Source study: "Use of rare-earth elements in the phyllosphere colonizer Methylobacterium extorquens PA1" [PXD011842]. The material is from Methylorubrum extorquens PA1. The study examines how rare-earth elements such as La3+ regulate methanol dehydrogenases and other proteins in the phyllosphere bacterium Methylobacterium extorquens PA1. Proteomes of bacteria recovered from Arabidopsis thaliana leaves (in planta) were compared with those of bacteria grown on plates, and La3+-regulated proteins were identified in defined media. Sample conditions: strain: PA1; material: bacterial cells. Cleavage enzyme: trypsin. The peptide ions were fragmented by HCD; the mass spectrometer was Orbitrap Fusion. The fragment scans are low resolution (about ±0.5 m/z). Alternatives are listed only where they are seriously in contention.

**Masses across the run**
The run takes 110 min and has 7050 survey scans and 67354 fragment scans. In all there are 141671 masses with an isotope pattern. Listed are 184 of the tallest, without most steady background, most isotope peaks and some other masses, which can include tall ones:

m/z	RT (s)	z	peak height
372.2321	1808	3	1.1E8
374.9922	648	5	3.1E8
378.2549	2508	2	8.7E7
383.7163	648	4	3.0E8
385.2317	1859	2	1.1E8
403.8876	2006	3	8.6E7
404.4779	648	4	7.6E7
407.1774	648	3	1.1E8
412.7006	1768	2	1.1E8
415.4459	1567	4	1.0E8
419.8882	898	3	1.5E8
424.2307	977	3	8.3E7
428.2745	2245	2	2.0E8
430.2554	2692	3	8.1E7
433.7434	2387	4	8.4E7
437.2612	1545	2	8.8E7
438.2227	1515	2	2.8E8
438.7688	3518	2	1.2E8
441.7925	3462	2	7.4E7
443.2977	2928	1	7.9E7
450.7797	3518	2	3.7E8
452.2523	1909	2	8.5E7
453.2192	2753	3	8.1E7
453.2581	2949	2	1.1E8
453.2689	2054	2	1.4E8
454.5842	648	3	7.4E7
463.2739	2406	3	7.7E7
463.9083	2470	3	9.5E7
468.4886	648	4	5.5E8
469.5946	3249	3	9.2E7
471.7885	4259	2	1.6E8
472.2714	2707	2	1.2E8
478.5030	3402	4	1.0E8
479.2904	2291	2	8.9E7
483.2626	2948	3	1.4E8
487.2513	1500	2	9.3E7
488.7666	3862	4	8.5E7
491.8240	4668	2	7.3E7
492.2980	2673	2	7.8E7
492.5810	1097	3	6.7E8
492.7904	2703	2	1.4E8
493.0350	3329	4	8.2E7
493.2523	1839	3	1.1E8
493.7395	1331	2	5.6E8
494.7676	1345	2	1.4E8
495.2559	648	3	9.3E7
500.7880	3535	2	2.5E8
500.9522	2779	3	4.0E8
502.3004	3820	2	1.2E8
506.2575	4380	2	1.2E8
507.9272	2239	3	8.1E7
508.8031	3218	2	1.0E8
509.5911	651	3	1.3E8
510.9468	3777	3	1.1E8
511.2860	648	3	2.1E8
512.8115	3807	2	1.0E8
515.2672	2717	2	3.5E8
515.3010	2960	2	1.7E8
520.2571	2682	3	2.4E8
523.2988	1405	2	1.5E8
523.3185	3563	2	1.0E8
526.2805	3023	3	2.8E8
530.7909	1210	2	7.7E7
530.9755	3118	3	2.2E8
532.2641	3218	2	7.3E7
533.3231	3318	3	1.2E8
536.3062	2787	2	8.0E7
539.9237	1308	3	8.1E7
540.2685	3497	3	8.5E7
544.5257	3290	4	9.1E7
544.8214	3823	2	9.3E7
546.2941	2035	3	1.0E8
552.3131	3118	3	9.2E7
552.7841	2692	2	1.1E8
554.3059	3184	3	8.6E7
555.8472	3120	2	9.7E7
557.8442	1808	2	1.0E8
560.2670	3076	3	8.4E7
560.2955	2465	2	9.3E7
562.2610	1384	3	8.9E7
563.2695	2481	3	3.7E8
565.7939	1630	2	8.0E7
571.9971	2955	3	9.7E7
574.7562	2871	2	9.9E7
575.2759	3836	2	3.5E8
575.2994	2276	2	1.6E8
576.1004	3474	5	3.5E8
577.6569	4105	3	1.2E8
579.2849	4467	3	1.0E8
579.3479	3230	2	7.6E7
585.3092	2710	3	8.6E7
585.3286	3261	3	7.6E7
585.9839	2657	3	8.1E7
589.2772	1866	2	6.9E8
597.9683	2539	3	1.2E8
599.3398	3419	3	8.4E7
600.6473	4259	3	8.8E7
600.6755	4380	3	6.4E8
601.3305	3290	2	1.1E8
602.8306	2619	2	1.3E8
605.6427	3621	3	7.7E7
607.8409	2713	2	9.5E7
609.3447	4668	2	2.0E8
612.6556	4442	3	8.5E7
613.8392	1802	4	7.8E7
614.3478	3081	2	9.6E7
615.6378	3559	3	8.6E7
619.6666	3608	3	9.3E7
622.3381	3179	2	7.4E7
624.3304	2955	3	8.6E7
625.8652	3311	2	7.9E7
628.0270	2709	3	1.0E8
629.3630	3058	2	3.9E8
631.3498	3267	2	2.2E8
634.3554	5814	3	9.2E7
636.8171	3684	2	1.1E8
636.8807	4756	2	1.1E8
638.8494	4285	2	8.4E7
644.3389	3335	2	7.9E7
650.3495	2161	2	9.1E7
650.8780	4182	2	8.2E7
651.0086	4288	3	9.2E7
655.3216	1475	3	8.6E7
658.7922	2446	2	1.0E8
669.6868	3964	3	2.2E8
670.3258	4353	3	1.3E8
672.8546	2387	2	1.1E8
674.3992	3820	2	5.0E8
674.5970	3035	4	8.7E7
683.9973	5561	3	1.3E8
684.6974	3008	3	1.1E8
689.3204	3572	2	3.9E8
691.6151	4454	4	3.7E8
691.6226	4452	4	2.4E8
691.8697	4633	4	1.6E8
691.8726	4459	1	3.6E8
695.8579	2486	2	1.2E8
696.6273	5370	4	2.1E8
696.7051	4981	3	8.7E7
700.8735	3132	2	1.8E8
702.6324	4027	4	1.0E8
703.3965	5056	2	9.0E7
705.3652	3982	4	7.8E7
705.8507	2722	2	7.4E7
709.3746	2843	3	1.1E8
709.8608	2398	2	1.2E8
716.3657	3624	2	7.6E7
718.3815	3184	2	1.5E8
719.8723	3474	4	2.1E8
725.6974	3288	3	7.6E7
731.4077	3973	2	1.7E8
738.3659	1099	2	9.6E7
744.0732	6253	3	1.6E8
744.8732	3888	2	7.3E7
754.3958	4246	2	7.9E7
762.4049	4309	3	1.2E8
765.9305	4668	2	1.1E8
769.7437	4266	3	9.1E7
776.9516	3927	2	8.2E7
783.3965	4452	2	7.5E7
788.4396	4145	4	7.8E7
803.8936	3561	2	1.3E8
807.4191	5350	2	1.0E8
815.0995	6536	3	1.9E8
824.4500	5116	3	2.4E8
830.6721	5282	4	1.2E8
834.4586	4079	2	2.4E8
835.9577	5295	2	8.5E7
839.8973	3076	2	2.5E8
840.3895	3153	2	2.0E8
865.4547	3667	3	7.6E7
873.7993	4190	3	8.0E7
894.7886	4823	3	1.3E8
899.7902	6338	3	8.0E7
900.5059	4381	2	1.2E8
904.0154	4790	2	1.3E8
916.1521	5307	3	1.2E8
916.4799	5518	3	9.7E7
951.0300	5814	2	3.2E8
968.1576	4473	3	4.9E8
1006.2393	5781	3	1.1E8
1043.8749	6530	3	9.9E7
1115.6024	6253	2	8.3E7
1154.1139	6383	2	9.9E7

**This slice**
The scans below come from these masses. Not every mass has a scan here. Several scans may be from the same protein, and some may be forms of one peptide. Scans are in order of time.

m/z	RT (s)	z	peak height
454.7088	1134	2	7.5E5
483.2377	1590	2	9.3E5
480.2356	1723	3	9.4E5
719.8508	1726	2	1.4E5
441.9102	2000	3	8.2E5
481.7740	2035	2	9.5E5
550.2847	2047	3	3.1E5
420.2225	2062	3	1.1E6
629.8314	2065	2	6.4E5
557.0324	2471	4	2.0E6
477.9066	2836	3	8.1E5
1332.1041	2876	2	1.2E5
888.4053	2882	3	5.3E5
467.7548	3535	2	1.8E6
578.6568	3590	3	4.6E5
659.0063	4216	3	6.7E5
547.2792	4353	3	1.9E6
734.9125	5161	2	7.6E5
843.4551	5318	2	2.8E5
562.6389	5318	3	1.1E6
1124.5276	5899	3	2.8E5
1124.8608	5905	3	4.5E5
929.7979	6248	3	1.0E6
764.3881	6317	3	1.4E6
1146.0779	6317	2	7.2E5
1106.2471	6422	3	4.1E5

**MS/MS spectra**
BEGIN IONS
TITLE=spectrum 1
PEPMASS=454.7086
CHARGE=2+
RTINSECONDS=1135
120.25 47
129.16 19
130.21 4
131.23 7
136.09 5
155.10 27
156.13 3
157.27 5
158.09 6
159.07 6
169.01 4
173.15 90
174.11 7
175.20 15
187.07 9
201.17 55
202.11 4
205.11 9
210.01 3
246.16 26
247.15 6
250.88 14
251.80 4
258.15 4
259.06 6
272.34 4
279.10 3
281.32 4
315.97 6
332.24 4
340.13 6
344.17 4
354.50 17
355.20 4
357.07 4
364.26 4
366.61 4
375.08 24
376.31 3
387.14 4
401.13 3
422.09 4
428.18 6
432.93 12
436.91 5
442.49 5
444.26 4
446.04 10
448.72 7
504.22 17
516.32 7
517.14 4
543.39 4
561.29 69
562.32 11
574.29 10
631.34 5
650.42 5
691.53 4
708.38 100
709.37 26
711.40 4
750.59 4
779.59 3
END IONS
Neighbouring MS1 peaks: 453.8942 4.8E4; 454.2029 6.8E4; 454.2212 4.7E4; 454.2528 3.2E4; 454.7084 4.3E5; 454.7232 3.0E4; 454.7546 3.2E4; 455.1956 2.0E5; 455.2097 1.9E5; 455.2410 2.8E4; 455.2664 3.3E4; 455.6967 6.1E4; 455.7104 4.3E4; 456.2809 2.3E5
Best match: AEFGEEAR (confident)
Source protein: tRNA threonylcarbamoyladenosine biosynthesis protein TsaE (tsaE, A0AAX3WDT5, Methylorubrum extorquens)
Peak identities:
y1 +R: 175.20
y2 +A: 246.16
y3 +E: 375.08
y4 +E: 504.22
y5 +G: 561.29
y6 +F: 708.38
b2 +AE: 201.17
y1-NH3: 158.09
b4-H2O: 387.14
b5-H2O: 516.32
a2: 173.15
precursor-H2O++: 446.04
F immonium: 120.25
y5 M+1: 562.32
y6 M+1: 709.37

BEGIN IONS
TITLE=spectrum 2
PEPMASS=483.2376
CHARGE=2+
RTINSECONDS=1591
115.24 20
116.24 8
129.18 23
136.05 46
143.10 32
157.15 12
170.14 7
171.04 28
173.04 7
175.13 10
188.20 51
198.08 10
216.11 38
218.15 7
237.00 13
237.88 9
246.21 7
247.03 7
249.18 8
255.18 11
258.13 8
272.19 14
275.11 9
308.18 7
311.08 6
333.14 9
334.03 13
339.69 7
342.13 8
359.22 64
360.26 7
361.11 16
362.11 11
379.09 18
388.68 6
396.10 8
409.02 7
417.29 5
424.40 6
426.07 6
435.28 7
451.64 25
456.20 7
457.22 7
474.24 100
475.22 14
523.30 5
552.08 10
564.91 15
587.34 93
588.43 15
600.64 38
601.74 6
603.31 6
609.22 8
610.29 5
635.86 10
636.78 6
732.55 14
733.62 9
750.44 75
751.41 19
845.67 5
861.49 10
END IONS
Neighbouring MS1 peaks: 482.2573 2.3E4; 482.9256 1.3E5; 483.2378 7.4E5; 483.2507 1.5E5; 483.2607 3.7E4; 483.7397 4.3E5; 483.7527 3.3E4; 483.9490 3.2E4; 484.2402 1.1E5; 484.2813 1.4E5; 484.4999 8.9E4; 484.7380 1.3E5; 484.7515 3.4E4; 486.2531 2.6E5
Best match: NTYLDSPR (confident)
Source protein: Methylenetetrahydrofolate--tRNA-(uracil-5-)-methyltransferase TrmFO (trmFO, A9VXT4, Methylorubrum extorquens)
Peak identities:
y1 +R: 175.13
y2 +P: 272.19
y3 +S: 359.22
y5 +LD: 587.34
y6 +Y: 750.44
b2 +NT: 216.11
b3 +Y: 379.09
y1-H2O: 157.15
y2-NH3: 255.18
y3-NH3: 342.13
y4-H2O: 456.20
y4-NH3: 457.22
b2-H2O: 198.08
b3-H2O: 361.11
a2: 188.20
Y immonium: 136.05
y3 M+1: 360.26
y5 M+1: 588.43
y6 M+1: 751.41

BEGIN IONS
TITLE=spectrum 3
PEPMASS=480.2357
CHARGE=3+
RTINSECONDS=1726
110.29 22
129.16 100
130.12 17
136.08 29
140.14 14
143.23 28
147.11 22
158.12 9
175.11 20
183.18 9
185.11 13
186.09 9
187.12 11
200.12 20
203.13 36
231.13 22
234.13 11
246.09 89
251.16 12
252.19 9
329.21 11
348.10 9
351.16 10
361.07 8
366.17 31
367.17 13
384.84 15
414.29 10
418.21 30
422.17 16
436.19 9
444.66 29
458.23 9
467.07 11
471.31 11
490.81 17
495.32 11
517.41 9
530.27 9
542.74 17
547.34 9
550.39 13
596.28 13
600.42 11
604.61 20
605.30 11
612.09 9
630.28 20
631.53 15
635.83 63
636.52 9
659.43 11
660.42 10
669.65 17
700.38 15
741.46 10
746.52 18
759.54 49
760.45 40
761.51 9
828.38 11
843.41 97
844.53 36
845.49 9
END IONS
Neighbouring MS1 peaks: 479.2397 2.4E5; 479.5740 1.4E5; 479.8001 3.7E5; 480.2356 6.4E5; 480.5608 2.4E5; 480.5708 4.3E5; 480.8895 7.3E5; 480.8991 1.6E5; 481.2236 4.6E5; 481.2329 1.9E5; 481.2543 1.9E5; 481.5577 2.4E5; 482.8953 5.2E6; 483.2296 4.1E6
Best match: TEDLHPSGALGDAR (confident)
Source protein: Creatininase family protein (KEC54_12135, A0AAX3WMU4, Methylorubrum extorquens)
Peak identities:
y1 +R: 175.11
y2 +A: 246.09
y3 +D: 361.07
y4 +G: 418.21
y7 +GAL: 659.43
y9 +PS: 843.41
y9++: 422.17
y10++ +H: 490.81
y11++ +L: 547.34
y12++ +D: 605.30
b2 +TE: 231.13
b5 +DLH: 596.28
y1-NH3: 158.12
a2: 203.13
y9 M+1: 844.53

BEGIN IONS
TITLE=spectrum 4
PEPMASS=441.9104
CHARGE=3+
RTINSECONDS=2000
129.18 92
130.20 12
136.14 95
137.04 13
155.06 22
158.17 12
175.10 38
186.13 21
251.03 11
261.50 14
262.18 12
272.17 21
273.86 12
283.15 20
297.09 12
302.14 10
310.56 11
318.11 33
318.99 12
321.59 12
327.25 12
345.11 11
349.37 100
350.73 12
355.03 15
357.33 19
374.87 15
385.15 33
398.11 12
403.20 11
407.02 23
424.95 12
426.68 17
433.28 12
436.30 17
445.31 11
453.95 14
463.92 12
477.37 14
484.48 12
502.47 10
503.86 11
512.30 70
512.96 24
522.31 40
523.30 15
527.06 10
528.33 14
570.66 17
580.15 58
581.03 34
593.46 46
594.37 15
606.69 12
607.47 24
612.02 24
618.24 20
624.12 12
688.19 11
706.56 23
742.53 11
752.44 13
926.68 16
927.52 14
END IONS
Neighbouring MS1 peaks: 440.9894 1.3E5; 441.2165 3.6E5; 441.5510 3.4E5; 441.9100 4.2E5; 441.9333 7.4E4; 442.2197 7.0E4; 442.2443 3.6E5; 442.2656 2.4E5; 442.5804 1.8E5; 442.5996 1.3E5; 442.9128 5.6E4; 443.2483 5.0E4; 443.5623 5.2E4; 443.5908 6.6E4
Best match: DGKPGYLAHLPR (confident)
Source protein: tRNA threonylcarbamoyladenosine biosynthesis protein TsaE (tsaE, A0AAX3WDT5, Methylorubrum extorquens)
Peak identities:
y1 +R: 175.10
y2 +P: 272.17
y3 +L: 385.15
y4 +H: 522.31
y5 +A: 593.46
y6 +L: 706.56
y8++ +GY: 463.92
y9++ +P: 512.30
b4: 398.11
b6 +GY: 618.24
b10++: 527.06
b2-H2O: 155.06
b3-H2O: 283.15
b7-H2O++: 357.33
Y immonium: 136.14
y4 M+1: 523.30
y5 M+1: 594.37

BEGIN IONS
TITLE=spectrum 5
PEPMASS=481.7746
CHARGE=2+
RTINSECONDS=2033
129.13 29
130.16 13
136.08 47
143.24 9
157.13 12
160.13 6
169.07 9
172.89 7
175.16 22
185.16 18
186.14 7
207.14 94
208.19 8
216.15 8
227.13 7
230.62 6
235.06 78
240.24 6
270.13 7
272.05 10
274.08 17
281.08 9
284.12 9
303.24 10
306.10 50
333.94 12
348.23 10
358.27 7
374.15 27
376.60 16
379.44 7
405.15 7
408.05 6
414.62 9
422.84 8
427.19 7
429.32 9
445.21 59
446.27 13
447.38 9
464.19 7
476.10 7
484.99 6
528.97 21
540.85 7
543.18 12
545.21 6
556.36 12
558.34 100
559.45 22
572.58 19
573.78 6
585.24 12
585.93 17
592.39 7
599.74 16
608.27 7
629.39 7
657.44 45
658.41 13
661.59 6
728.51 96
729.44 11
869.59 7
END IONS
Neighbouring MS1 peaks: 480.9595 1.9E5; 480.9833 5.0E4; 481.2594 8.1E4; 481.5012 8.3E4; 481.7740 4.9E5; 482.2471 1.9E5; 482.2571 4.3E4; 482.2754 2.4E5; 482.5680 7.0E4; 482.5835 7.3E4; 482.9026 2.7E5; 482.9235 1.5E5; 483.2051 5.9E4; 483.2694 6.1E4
Best match: AYAVLAAQR (confident)
Source protein: tRNA threonylcarbamoyladenosine biosynthesis protein TsaE (tsaE, A0AAX3WDT5, Methylorubrum extorquens)
Peak identities:
y1 +R: 175.16
y2 +Q: 303.24
y3 +A: 374.15
y4 +A: 445.21
y5 +L: 558.34
y6 +V: 657.44
y7 +A: 728.51
b2 +AY: 235.06
b3 +A: 306.10
b4 +V: 405.15
y1-H2O: 157.13
y4-H2O: 427.19
a2: 207.14
Y immonium: 136.08
y5 M+1: 559.45
y6 M+1: 658.41
y7 M+1: 729.44

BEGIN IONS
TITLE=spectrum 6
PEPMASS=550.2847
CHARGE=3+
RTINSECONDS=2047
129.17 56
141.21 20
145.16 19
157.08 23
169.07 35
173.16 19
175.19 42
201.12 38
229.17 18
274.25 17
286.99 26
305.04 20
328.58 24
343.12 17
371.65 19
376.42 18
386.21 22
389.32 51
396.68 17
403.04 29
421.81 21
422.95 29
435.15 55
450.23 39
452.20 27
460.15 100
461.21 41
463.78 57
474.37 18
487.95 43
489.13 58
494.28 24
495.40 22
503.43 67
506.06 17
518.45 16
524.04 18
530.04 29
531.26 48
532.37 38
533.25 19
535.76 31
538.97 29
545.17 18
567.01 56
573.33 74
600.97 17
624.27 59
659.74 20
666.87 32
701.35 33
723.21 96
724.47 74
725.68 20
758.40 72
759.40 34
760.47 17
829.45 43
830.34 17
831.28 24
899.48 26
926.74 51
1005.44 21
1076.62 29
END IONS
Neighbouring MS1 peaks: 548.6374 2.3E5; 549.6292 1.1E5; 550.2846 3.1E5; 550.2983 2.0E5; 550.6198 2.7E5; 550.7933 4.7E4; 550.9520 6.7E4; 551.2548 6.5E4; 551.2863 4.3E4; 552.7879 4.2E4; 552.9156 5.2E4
Best match: TADAHQVPAGGALAVDR (confident)
Source protein: Methylenetetrahydrofolate--tRNA-(uracil-5-)-methyltransferase TrmFO (trmFO, A9VXT4, Methylorubrum extorquens)
Peak identities:
y1 +R: 175.19
y3 +VD: 389.32
y4 +A: 460.15
y5 +L: 573.33
y7 +GA: 701.35
y8 +G: 758.40
y9 +A: 829.45
y10 +P: 926.74
y10++: 463.78
b2 +TA: 173.16
b6: 624.27
b7 +V: 723.21
b11: 1005.44
b11++: 503.43
b12 +A: 1076.62
b12++: 538.97
y1-H2O: 157.08
b11-H2O++: 494.28
a2: 145.16
y4 M+1: 461.21
y8 M+1: 759.40
y9 M+1: 830.34

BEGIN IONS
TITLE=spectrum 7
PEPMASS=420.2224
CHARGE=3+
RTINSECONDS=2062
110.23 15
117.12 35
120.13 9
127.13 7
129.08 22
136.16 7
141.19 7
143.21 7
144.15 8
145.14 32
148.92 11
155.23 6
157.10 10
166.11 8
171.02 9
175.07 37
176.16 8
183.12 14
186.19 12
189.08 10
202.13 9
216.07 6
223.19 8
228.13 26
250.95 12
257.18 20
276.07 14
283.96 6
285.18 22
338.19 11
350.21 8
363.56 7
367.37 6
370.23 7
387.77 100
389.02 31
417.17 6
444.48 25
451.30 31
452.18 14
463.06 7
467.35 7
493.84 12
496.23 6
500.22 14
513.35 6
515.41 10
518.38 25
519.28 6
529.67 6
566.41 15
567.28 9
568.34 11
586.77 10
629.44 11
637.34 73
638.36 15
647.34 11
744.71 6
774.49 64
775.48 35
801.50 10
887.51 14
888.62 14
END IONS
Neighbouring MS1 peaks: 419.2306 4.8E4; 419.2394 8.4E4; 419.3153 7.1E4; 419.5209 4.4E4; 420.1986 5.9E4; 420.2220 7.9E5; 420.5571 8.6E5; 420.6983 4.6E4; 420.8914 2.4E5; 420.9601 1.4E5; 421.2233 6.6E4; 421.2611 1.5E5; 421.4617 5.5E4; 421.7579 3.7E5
Best match: SGGAVIHADLYR (confident)
Source protein: tRNA threonylcarbamoyladenosine biosynthesis protein TsaE (tsaE, A0AAX3WDT5, Methylorubrum extorquens)
Peak identities:
y1 +R: 175.07
y2 +Y: 338.19
y3 +L: 451.30
y4 +D: 566.41
y5 +A: 637.34
y6 +H: 774.49
y6++: 387.77
y7 +I: 887.51
y7++: 444.48
y8++ +V: 493.84
y11++ +GGA: 586.77
b2 +SG: 145.14
b3 +G: 202.13
y1-H2O: 157.10
b2-H2O: 127.13
b6-H2O: 467.35
a2: 117.12
H immonium: 110.23
Y immonium: 136.16
y5 M+1: 638.36
y6 M+1: 775.48

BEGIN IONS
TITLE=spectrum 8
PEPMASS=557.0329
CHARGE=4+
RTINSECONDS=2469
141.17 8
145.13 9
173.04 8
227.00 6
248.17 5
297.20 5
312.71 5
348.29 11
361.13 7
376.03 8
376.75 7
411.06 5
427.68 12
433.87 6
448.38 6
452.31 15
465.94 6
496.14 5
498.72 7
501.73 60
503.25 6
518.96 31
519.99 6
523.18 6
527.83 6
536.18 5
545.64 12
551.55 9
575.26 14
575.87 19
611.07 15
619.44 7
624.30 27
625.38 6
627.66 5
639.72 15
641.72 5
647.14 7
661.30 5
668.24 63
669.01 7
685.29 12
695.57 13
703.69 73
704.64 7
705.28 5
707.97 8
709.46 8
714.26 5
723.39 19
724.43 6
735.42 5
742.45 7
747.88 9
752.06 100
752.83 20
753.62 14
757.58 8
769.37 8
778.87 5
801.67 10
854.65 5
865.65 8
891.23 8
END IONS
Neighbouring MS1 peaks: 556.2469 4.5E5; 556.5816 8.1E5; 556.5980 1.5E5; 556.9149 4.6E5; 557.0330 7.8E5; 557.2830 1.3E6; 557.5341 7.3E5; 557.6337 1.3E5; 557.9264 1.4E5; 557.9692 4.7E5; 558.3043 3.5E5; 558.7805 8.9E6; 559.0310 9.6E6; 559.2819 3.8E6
Relative to scan 6, the neutral mass is about 576.27 Da heavier. Shared peaks include that scan's b2, b6, b7 and b11++. Moved by the same mass, divided by the ion's charge: that scan's y10++ to 752.06 (y15++ here).
Best match: TADAHQVPAGGALAVDREGFSR (confident)
Source protein: Methylenetetrahydrofolate--tRNA-(uracil-5-)-methyltransferase TrmFO (trmFO, A9VXT4, Methylorubrum extorquens)
Peak identities:
y9++: 518.96
y10++ +L: 575.26
y11++ +A: 611.07
y12++ +G: 639.72
y13++ +G: 668.24
y14++ +A: 703.69
y15++ +P: 752.06
y15+++: 501.73
y16++ +V: 801.67
y17++ +Q: 865.65
y20+++ +DAH: 685.29
b2 +TA: 173.04
b5 +DAH: 496.14
b6 +Q: 624.30
b7 +V: 723.39
b9 +PA: 891.23
b11++ +GG: 503.25
a2: 145.13
b6 M+1: 625.38
b7 M+1: 724.43

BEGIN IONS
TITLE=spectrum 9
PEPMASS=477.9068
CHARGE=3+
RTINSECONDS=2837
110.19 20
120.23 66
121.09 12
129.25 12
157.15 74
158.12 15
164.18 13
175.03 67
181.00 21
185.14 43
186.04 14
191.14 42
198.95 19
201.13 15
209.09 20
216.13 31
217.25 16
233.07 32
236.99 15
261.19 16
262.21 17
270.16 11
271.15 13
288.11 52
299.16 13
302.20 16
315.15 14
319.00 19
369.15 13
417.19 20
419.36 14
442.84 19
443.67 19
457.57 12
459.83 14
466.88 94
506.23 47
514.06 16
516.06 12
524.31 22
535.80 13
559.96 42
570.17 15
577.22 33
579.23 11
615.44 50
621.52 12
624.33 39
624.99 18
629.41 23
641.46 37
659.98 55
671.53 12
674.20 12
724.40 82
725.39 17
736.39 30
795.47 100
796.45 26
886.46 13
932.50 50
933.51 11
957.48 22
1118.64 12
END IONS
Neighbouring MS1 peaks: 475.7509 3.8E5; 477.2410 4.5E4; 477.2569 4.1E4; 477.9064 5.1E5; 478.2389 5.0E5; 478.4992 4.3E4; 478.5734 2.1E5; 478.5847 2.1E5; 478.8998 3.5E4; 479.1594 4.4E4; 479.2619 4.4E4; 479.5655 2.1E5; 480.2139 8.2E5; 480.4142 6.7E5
Best match: LAESVHAFVGMDR (confident)
Source protein: tRNA threonylcarbamoyladenosine biosynthesis protein TsaE (tsaE, A0AAX3WDT5, Methylorubrum extorquens)
Peak identities:
y1 +R: 175.03
y5: 577.22
y6 +F: 724.40
y7 +A: 795.47
y8 +H: 932.50
y8++: 466.88
y10 +SV: 1118.64
y10++: 559.96
y11++ +E: 624.33
y12++ +A: 659.98
b2 +LA: 185.14
b10++: 506.23
b12++ +MD: 629.41
b8-H2O++: 419.36
a2 or y1-H2O: 157.15
H immonium: 110.19
F immonium: 120.23
y6 M+1: 725.39
y7 M+1: 796.45
y8 M+1: 933.51

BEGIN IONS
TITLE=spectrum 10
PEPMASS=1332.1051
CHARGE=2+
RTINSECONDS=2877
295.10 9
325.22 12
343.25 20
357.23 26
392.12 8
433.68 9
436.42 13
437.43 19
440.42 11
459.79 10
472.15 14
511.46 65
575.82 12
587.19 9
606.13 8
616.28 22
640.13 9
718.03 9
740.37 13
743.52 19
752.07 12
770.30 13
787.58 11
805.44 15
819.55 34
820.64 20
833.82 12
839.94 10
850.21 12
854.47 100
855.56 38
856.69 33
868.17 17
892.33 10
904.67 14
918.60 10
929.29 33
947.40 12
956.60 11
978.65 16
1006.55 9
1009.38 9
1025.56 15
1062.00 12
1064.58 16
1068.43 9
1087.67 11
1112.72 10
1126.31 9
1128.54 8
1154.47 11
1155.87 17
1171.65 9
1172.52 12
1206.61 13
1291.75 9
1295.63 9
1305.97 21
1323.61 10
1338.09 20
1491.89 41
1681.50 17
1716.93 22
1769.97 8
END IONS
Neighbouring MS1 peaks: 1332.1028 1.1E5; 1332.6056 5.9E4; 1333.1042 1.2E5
Best match: SEDPDGMAGSPQPGPSQGEVQTPAAPR (fairly confident)
Source protein: tRNA threonylcarbamoyladenosine biosynthesis protein TsaE (tsaE, A0AAX3WDT5, Methylorubrum extorquens)
Peak identities:
y3 +APR: 343.25
y5 +PA: 511.46
y7 +QT: 740.37
y10 +GEV: 1025.56
y15: 1491.89
y17 +PQ: 1716.93
b10: 947.40
b12 +PQ: 1172.52
y3-H2O: 325.22
b10-H2O: 929.29
b12-H2O: 1154.47

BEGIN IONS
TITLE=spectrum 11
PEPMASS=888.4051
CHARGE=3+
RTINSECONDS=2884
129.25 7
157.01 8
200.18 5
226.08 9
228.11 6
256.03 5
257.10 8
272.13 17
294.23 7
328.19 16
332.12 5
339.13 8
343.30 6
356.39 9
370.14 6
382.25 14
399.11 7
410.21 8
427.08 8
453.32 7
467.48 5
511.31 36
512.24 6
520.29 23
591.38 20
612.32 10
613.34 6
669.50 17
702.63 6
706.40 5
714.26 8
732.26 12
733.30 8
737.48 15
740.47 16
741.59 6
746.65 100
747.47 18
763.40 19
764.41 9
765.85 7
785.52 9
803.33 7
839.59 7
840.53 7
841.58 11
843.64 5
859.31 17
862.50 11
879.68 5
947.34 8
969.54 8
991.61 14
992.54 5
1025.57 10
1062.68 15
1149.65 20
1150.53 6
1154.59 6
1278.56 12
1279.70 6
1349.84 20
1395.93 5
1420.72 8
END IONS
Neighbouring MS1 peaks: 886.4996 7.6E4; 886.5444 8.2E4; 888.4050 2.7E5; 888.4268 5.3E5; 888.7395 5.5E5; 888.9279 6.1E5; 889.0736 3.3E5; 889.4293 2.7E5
The same neutral mass as scan 10, in a different charge state and at about the same time. The peaks in common include that scan's b10, y3, y5, y7 and y10.
Best match: SEDPDGMAGSPQPGPSQGEVQTPAAPR (confident)
Source protein: tRNA threonylcarbamoyladenosine biosynthesis protein TsaE (tsaE, A0AAX3WDT5, Methylorubrum extorquens)
Peak identities:
y2 +PR: 272.13
y3 +A: 343.30
y5 +PA: 511.31
y6 +T: 612.32
y7 +Q: 740.47
y10 +GEV: 1025.57
y13++ +PSQ: 669.50
y15++ +PG: 746.65
y17++ +PQ: 859.31
b3 +SED: 332.12
b7: 732.26
b8 +A: 803.33
b10 +GS: 947.34
y15-H2O++: 737.48
b7-H2O: 714.26
y5 M+1: 512.24
y7 M+1: 741.59

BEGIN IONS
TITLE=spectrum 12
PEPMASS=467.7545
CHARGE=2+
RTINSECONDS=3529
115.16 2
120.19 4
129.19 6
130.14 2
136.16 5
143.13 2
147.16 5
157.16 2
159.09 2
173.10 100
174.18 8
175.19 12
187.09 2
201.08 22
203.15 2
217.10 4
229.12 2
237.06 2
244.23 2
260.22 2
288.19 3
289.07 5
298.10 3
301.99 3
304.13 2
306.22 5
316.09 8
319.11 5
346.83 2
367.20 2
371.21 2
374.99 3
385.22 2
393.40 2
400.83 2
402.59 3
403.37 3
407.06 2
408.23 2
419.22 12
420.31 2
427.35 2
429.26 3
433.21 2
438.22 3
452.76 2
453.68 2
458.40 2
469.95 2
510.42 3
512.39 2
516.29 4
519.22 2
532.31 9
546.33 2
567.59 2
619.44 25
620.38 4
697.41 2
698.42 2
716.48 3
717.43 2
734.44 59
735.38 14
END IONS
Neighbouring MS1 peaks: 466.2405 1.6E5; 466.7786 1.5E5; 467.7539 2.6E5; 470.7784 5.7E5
Best match: SLDSLIMR (confident)
Source protein: Methylenetetrahydrofolate--tRNA-(uracil-5-)-methyltransferase TrmFO (trmFO, A9VXT4, Methylorubrum extorquens)
Peak identities:
y1 +R: 175.19
y2 +M: 306.22
y3 +I: 419.22
y4 +L: 532.31
y5 +S: 619.44
y6 +D: 734.44
b2 +SL: 201.08
b3 +D: 316.09
b5 +SL: 516.29
y6-H2O: 716.48
b3-H2O: 298.10
b4-H2O: 385.22
a2: 173.10
y3 M+1: 420.31
y5 M+1: 620.38
y6 M+1: 735.38

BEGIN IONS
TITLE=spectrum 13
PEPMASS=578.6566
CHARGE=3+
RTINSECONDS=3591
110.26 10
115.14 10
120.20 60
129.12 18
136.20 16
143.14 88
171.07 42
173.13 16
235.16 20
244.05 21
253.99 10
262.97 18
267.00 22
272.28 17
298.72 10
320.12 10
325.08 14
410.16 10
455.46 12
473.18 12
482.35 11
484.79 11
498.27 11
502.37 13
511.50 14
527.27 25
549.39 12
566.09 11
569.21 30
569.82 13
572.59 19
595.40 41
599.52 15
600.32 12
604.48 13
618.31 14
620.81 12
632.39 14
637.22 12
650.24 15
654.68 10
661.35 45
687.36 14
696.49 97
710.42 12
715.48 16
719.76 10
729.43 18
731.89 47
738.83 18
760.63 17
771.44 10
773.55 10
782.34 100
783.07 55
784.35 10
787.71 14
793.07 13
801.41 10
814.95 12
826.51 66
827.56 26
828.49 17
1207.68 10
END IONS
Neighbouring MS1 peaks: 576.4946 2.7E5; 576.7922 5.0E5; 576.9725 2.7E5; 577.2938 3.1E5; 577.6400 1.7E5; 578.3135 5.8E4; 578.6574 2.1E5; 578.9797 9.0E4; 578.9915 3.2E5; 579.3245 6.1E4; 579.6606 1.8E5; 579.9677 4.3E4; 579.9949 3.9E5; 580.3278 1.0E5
Best match: AVTAALEDHPNITILR (confident)
Source protein: Methylenetetrahydrofolate--tRNA-(uracil-5-)-methyltransferase TrmFO (trmFO, A9VXT4, Methylorubrum extorquens)
Peak identities:
y4: 502.37
y6 +NI: 729.43
y7 +P: 826.51
y8++ +H: 482.35
y10 +ED: 1207.68
y10++: 604.48
y11++ +L: 661.35
y12++ +A: 696.49
y13++ +A: 731.89
y14++ +T: 782.34
b2 +AV: 171.07
b6: 527.27
y10-H2O++: 595.40
y12-H2O++: 687.36
y14-H2O++: 773.55
b4-H2O: 325.08
a2: 143.14
a3: 244.05
b8 or b15-H2O++: 771.44
precursor-H2O+++: 572.59
y7 M+1: 827.56

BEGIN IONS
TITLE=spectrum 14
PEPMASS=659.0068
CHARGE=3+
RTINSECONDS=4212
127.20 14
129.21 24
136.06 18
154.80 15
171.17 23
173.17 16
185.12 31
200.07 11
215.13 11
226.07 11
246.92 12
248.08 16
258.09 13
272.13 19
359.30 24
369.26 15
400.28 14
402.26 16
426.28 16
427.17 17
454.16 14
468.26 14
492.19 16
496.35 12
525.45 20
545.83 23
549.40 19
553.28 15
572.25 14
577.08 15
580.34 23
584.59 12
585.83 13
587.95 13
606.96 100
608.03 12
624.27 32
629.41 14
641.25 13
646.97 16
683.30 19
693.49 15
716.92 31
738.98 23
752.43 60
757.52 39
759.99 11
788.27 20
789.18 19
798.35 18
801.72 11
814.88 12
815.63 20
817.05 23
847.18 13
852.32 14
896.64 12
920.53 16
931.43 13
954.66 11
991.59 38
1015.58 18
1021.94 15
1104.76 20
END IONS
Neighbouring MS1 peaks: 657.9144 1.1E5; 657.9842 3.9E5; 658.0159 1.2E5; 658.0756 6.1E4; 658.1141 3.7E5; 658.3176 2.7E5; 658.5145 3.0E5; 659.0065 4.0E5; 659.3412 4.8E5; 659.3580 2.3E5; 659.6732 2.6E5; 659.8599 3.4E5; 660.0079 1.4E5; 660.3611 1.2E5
Best match: LGTAEAGEAALAYGAHAFVR (confident)
Source protein: Creatininase family protein (KEC54_12135, A0AAX3WMU4, Methylorubrum extorquens)
Peak identities:
y4++: 246.92
y5 +H: 629.41
y7 +GA: 757.52
y8 +Y: 920.53
y9 +A: 991.59
y10 +L: 1104.76
y10+++: 369.26
y12++ +AA: 624.27
y14++ +GE: 716.92
y15++ +A: 752.43
y16++ +E: 817.05
y19++ +GTA: 931.43
b2 +LG: 171.17
b3 +T: 272.13
Y immonium: 136.06

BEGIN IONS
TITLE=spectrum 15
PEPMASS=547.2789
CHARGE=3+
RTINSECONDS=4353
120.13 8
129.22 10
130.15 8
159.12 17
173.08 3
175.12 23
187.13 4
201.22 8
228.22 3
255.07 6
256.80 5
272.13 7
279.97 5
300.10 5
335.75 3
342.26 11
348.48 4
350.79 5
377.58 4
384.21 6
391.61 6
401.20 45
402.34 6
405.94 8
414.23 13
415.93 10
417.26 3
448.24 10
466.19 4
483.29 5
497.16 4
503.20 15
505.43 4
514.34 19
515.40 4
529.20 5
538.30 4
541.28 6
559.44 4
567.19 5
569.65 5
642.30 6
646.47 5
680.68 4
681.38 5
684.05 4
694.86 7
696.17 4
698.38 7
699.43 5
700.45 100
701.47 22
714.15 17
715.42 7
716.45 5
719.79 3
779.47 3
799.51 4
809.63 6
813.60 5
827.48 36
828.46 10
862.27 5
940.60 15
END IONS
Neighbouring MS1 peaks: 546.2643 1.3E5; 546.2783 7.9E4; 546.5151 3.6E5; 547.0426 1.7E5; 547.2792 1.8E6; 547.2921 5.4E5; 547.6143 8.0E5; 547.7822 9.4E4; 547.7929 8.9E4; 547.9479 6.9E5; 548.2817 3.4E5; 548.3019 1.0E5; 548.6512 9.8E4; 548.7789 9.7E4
Best match: DYHSPNLIWLPER (confident)
Source protein: tRNA threonylcarbamoyladenosine biosynthesis protein TsaE (tsaE, A0AAX3WDT5, Methylorubrum extorquens)
Peak identities:
y1 +R: 175.12
y3 +PE: 401.20
y3++: 201.22
y4 +L: 514.34
y5 +W: 700.45
y6 +I: 813.60
y11++: 681.38
b3 +DYH: 415.93
b4 +S: 503.20
b6 +PN: 714.15
b7 +L: 827.48
b7++: 414.23
b8 +I: 940.60
y3-NH3: 384.21
W immonium: 159.12
y3 M+1: 402.34
y4 M+1: 515.40
y5 M+1: 701.47
b7 M+1: 828.46

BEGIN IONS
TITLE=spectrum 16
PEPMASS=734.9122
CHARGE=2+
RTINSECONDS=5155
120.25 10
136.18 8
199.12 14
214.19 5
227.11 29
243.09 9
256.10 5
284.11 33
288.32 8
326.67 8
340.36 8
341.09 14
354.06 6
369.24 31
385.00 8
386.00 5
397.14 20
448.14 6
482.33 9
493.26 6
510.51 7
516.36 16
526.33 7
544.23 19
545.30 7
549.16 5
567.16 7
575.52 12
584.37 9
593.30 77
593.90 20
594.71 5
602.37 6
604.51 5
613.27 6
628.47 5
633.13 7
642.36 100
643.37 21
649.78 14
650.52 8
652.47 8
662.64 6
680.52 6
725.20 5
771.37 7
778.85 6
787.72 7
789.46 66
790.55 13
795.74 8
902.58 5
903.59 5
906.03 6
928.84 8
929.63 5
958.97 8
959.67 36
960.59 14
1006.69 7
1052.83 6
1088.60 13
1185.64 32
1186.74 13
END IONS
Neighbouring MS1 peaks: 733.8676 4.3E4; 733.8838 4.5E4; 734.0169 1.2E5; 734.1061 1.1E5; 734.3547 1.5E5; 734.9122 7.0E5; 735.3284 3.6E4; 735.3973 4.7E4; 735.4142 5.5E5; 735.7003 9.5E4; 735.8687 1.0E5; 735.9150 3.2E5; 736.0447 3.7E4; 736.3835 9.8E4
Best match: LGLPEGLFPAGEIR (confident)
Source protein: Creatininase family protein (KEC54_12135, A0AAX3WMU4, Methylorubrum extorquens)
Peak identities:
y2 +IR: 288.32
y6: 642.36
y7 +F: 789.46
y8 +L: 902.58
y9 +G: 959.67
y10 +E: 1088.60
y11 +P: 1185.64
y11++: 593.30
y12++ +L: 649.78
b3 +LGL: 284.11
b7: 680.52
y7-H2O: 771.37
y11-H2O++: 584.37
b5-NH3: 493.26
a3: 256.10
a5: 482.33
a7: 652.47
F immonium: 120.25
y6 M+1: 643.37
y7 M+1: 790.55
y9 M+1: 960.59
y11 M+1: 1186.74

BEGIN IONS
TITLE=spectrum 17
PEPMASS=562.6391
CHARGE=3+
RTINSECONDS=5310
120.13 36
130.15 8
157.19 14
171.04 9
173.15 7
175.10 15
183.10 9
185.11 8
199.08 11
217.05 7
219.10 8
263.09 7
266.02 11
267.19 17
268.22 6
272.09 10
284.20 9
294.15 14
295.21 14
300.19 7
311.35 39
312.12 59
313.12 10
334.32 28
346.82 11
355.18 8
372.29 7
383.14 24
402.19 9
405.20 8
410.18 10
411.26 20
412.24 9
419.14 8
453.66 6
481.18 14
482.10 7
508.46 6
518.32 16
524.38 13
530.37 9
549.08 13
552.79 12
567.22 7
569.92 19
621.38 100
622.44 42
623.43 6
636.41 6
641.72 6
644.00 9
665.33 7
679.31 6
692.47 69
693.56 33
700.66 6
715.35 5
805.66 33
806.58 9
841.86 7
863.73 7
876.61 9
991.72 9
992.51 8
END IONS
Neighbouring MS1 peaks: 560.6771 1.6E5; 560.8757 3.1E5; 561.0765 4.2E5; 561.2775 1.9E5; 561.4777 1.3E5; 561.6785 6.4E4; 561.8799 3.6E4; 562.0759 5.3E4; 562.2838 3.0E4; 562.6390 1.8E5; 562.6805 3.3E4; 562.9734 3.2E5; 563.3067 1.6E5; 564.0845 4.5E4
Best match: ESLAFFDAIAPIVHR (confident)
Source protein: Methylenetetrahydrofolate--tRNA-(uracil-5-)-methyltransferase TrmFO (trmFO, A9VXT4, Methylorubrum extorquens)
Peak identities:
y1 +R: 175.10
y2 +H: 312.12
y3 +V: 411.26
y4 +I: 524.38
y5 +P: 621.38
y5++: 311.35
y6 +A: 692.47
y6++: 346.82
y7 +I: 805.66
y8 +A: 876.61
y9 +D: 991.72
y10++ +F: 569.92
b2 +ES: 217.05
y2-H2O: 294.15
b2-H2O: 199.08
b4-H2O: 383.14
F immonium: 120.13
y5 M+1: 622.44
y6 M+1: 693.56
y7 M+1: 806.58

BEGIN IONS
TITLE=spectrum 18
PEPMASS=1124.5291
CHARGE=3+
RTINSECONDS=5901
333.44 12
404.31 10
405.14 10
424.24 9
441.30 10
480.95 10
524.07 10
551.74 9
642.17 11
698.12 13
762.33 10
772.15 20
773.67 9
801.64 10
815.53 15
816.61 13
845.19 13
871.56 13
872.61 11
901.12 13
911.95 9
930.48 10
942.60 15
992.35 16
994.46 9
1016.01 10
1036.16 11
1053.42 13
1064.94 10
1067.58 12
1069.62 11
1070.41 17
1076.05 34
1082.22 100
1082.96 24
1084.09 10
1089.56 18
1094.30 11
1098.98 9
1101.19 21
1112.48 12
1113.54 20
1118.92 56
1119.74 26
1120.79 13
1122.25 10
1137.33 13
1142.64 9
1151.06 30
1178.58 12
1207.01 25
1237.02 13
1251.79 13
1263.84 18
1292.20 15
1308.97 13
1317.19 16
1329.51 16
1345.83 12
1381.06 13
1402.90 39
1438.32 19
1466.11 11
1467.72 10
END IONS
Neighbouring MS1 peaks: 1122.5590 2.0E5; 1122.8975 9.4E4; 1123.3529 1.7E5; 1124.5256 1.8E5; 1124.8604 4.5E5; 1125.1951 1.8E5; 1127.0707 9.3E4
Best match: AGPGGTGADYLNC[+57.0215]PMDREQYEAFVAALIAGEK (fairly confident)
Source protein: Methylenetetrahydrofolate--tRNA-(uracil-5-)-methyltransferase TrmFO (trmFO, A9VXT4, Methylorubrum extorquens)
Peak identities:
y4: 404.31
y9: 871.56
y11 +AF: 1089.56
y19++: 1069.62
y21++ +NC[+57.0215]: 1207.01
y26++: 1466.11
y30+++: 1082.22
y31+++ +G: 1101.19
b6: 441.30
y30-H2O+++ or b31+++: 1076.05
precursor-H2O+++: 1118.92

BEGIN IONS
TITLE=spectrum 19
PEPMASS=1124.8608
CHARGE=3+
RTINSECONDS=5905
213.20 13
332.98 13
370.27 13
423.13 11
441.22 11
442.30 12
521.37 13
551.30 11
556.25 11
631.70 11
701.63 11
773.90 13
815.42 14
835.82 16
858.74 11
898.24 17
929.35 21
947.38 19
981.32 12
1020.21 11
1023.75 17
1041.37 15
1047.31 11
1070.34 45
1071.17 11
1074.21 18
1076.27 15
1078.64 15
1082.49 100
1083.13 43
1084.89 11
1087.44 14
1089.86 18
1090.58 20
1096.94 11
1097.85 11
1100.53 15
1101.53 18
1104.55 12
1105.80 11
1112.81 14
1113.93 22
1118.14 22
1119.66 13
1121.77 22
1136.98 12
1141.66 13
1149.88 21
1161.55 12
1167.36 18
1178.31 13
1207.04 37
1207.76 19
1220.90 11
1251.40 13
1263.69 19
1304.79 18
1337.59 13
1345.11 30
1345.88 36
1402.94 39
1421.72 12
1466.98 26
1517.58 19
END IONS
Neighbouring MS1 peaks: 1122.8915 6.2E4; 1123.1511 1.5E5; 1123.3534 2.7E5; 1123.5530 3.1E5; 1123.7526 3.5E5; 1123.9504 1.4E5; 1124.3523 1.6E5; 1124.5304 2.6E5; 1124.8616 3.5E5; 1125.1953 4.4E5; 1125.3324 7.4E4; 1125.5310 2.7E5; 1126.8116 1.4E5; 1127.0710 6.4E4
Best match: no reliable match

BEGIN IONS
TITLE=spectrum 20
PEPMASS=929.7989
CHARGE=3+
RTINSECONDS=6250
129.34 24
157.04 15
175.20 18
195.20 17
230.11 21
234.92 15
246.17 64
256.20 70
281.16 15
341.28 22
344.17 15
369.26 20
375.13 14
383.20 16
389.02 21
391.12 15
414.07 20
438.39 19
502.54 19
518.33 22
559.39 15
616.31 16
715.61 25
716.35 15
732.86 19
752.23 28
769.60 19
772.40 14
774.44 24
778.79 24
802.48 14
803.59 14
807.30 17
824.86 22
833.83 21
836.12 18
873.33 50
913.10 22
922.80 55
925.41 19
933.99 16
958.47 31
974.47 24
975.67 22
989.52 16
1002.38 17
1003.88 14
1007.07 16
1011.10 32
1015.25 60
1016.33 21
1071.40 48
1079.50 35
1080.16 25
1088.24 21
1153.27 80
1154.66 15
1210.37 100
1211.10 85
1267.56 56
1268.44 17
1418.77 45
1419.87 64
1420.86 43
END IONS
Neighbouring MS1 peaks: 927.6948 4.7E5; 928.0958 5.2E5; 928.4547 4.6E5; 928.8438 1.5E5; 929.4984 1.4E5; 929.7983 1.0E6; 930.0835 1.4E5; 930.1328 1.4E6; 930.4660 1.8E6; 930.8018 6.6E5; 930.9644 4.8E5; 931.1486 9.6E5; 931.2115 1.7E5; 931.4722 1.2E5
Best match: VGVIDFQDAVMGHPAYDVASLLQDAR (confident)
Source protein: tRNA threonylcarbamoyladenosine biosynthesis protein TsaE (tsaE, A0AAX3WDT5, Methylorubrum extorquens)
Peak identities:
y1 +R: 175.20
y2 +A: 246.17
y7: 802.48
y8 +A: 873.33
y13: 1418.77
y14++ +H: 778.79
y19++: 1015.25
y20++ +Q: 1079.50
y22++ +DF: 1210.37
b3 +VGV: 256.20
b4 +I: 369.26
y3-NH3: 344.17
y17-H2O++: 913.10
a4: 341.28
b2 or y1-H2O: 157.04
b15++ or y14-H2O++: 769.60
y22+++ or y15++: 807.30

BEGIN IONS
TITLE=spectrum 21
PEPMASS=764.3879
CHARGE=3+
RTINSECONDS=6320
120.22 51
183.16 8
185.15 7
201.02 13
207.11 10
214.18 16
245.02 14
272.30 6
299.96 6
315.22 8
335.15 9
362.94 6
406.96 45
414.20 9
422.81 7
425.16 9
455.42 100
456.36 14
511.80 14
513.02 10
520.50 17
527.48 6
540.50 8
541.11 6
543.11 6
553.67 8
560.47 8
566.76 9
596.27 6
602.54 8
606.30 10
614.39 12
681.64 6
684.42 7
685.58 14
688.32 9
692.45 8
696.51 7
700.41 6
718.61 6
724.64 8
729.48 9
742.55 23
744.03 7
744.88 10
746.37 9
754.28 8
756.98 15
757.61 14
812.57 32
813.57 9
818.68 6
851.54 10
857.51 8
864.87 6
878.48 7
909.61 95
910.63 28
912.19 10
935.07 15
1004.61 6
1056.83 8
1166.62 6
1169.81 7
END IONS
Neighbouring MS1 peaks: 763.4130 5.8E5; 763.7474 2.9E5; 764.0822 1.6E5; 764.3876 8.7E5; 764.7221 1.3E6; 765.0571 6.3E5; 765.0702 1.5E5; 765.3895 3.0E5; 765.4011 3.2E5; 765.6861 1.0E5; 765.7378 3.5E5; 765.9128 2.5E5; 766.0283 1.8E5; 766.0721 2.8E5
Best match: SFQPMNVNFGLFPPLAQMPR (fairly confident)
Source protein: Methylenetetrahydrofolate--tRNA-(uracil-5-)-methyltransferase TrmFO (trmFO, A9VXT4, Methylorubrum extorquens)
Peak identities:
y2 +PR: 272.30
y5 +AQM: 602.54
y7 +PL: 812.57
y7++: 406.96
y8 +P: 909.61
y8++: 455.42
y10 +LF: 1169.81
y13++ +NFG: 744.88
b6-NH3: 688.32
a2: 207.11
a3: 335.15
F immonium: 120.22
y7 M+1: 813.57
y8 M+1: 910.63

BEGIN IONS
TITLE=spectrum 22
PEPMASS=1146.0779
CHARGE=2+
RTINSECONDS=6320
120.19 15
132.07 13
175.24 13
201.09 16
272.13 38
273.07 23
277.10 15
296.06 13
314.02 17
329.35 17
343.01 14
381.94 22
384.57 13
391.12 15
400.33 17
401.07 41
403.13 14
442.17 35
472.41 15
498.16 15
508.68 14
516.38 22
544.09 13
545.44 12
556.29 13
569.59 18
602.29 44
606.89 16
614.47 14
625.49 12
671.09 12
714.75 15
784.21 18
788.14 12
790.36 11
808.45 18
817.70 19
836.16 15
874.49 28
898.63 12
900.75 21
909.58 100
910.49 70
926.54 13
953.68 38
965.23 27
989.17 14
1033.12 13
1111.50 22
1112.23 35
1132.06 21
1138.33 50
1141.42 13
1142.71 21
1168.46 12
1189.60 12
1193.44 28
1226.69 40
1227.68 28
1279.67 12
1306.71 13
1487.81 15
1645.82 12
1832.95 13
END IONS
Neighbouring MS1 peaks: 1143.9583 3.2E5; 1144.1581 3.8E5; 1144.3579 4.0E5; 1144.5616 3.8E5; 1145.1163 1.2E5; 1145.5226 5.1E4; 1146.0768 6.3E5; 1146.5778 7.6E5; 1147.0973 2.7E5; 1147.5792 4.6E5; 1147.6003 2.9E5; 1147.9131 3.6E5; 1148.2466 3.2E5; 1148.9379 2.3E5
The same neutral mass as scan 21, in a different charge state and at about the same time. Shared peaks include that scan's y2, y5 and y8.
Best match: SFQPMNVNFGLFPPLAQMPR (fairly confident)
Source protein: Methylenetetrahydrofolate--tRNA-(uracil-5-)-methyltransferase TrmFO (trmFO, A9VXT4, Methylorubrum extorquens)
Peak identities:
y1 +R: 175.24
y2 +P: 272.13
y3 +M: 403.13
y5 +AQ: 602.29
y8 +PPL: 909.58
y11 +GLF: 1226.69
y13 +NF: 1487.81
y17++: 965.23
b4-H2O: 442.17
F immonium: 120.19
y8 M+1: 910.49
y11 M+1: 1227.68

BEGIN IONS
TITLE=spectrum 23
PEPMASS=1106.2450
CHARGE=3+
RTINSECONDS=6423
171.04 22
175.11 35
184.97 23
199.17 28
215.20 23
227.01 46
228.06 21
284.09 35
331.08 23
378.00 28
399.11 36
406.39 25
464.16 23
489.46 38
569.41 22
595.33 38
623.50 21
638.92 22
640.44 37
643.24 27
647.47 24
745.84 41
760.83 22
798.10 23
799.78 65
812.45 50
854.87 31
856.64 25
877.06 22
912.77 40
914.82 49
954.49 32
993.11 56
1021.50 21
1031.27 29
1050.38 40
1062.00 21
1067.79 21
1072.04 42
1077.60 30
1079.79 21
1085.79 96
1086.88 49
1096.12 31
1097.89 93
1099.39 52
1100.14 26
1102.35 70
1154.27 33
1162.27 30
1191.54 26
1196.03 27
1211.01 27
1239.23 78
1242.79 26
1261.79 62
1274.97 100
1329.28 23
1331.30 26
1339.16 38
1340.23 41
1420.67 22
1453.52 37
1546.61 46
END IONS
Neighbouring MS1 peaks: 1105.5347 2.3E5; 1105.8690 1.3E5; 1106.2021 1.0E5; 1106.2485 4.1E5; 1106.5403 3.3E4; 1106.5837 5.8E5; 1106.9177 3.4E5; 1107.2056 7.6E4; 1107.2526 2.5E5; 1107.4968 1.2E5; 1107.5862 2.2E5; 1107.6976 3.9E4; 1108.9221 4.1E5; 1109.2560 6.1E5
Best match: ILGENLEAGLLILEDLGAEPVTEN[+0.9840]GTPRPER (fairly confident)
Source protein: tRNA threonylcarbamoyladenosine biosynthesis protein TsaE (tsaE, A0AAX3WDT5, Methylorubrum extorquens)
Peak identities:
y1 +R: 175.11
y7: 812.45
y8++ +N[+0.9840]: 464.16
y20++: 1097.89
y21++ +L: 1154.27
y22++ +L: 1211.01
y23++ +G: 1239.23
y24++ +A: 1274.97
y25++ +E: 1339.16
b2 +IL: 227.01
b3 +G: 284.09
b6 +ENL: 640.44
b20++: 1031.27
b23++ +VTE: 1196.03
a2: 199.17

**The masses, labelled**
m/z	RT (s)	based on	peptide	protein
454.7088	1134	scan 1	AEFGEEAR	tsaE
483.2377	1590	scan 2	NTYLDSPR	trmFO
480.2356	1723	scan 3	TEDLHPSGALGDAR	Creatininase family protein (A0AAX3WMU4)
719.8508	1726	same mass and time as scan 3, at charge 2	TEDLHPSGALGDAR	Creatininase family protein (A0AAX3WMU4)
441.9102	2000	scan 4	DGKPGYLAHLPR	tsaE
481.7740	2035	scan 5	AYAVLAAQR	tsaE
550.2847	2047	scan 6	TADAHQVPAGGALAVDR	trmFO
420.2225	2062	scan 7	SGGAVIHADLYR	tsaE
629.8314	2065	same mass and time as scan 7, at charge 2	SGGAVIHADLYR	tsaE
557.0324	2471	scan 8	TADAHQVPAGGALAVDREGFSR	trmFO
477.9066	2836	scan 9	LAESVHAFVGMDR	tsaE
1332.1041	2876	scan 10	SEDPDGMAGSPQPGPSQGEVQTPAAPR	tsaE
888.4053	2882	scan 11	SEDPDGMAGSPQPGPSQGEVQTPAAPR	tsaE
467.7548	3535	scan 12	SLDSLIMR	trmFO
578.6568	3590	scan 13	AVTAALEDHPNITILR	trmFO
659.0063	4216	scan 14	LGTAEAGEAALAYGAHAFVR	Creatininase family protein (A0AAX3WMU4)
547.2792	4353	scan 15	DYHSPNLIWLPER	tsaE
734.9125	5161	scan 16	LGLPEGLFPAGEIR	Creatininase family protein (A0AAX3WMU4)
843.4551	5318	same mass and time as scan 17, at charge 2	ESLAFFDAIAPIVHR	trmFO
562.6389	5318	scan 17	ESLAFFDAIAPIVHR	trmFO
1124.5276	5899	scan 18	AGPGGTGADYLNC[+57.0215]PMDREQYEAFVAALIAGEK	trmFO
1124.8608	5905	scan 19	no label	-
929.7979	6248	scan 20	VGVIDFQDAVMGHPAYDVASLLQDAR	tsaE
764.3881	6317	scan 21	SFQPMNVNFGLFPPLAQMPR	trmFO
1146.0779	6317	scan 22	SFQPMNVNFGLFPPLAQMPR	trmFO
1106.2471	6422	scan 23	ILGENLEAGLLILEDLGAEPVTEN[+0.9840]GTPRPER	tsaE

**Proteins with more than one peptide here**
- Scans 1, 4, 5, 7, 9, 10, 11, 15, 20 and 23: 9 peptides of tRNA threonylcarbamoyladenosine biosynthesis protein TsaE (tsaE, A0AAX3WDT5, Methylorubrum extorquens). These scans cover residues 2-28, 103-114, 159-166, 249-261, 273-303, 391-403, 409-434, 468-476 and 491-502 of its 542 residues.
- Scans 2, 6, 8, 12, 13, 17, 18, 21 and 22: 8 peptides of Methylenetetrahydrofolate--tRNA-(uracil-5-)-methyltransferase TrmFO (trmFO, A9VXT4, Methylorubrum extorquens). These scans cover residues 75-120, 157-171, 188-219, 323-330 and 413-432 of its 474 residues.
- Scans 3, 14 and 16: 3 peptides of Creatininase family protein (KEC54_12135, A0AAX3WMU4, Methylorubrum extorquens). These scans cover residues 147-160 and 215-248 of its 258 residues.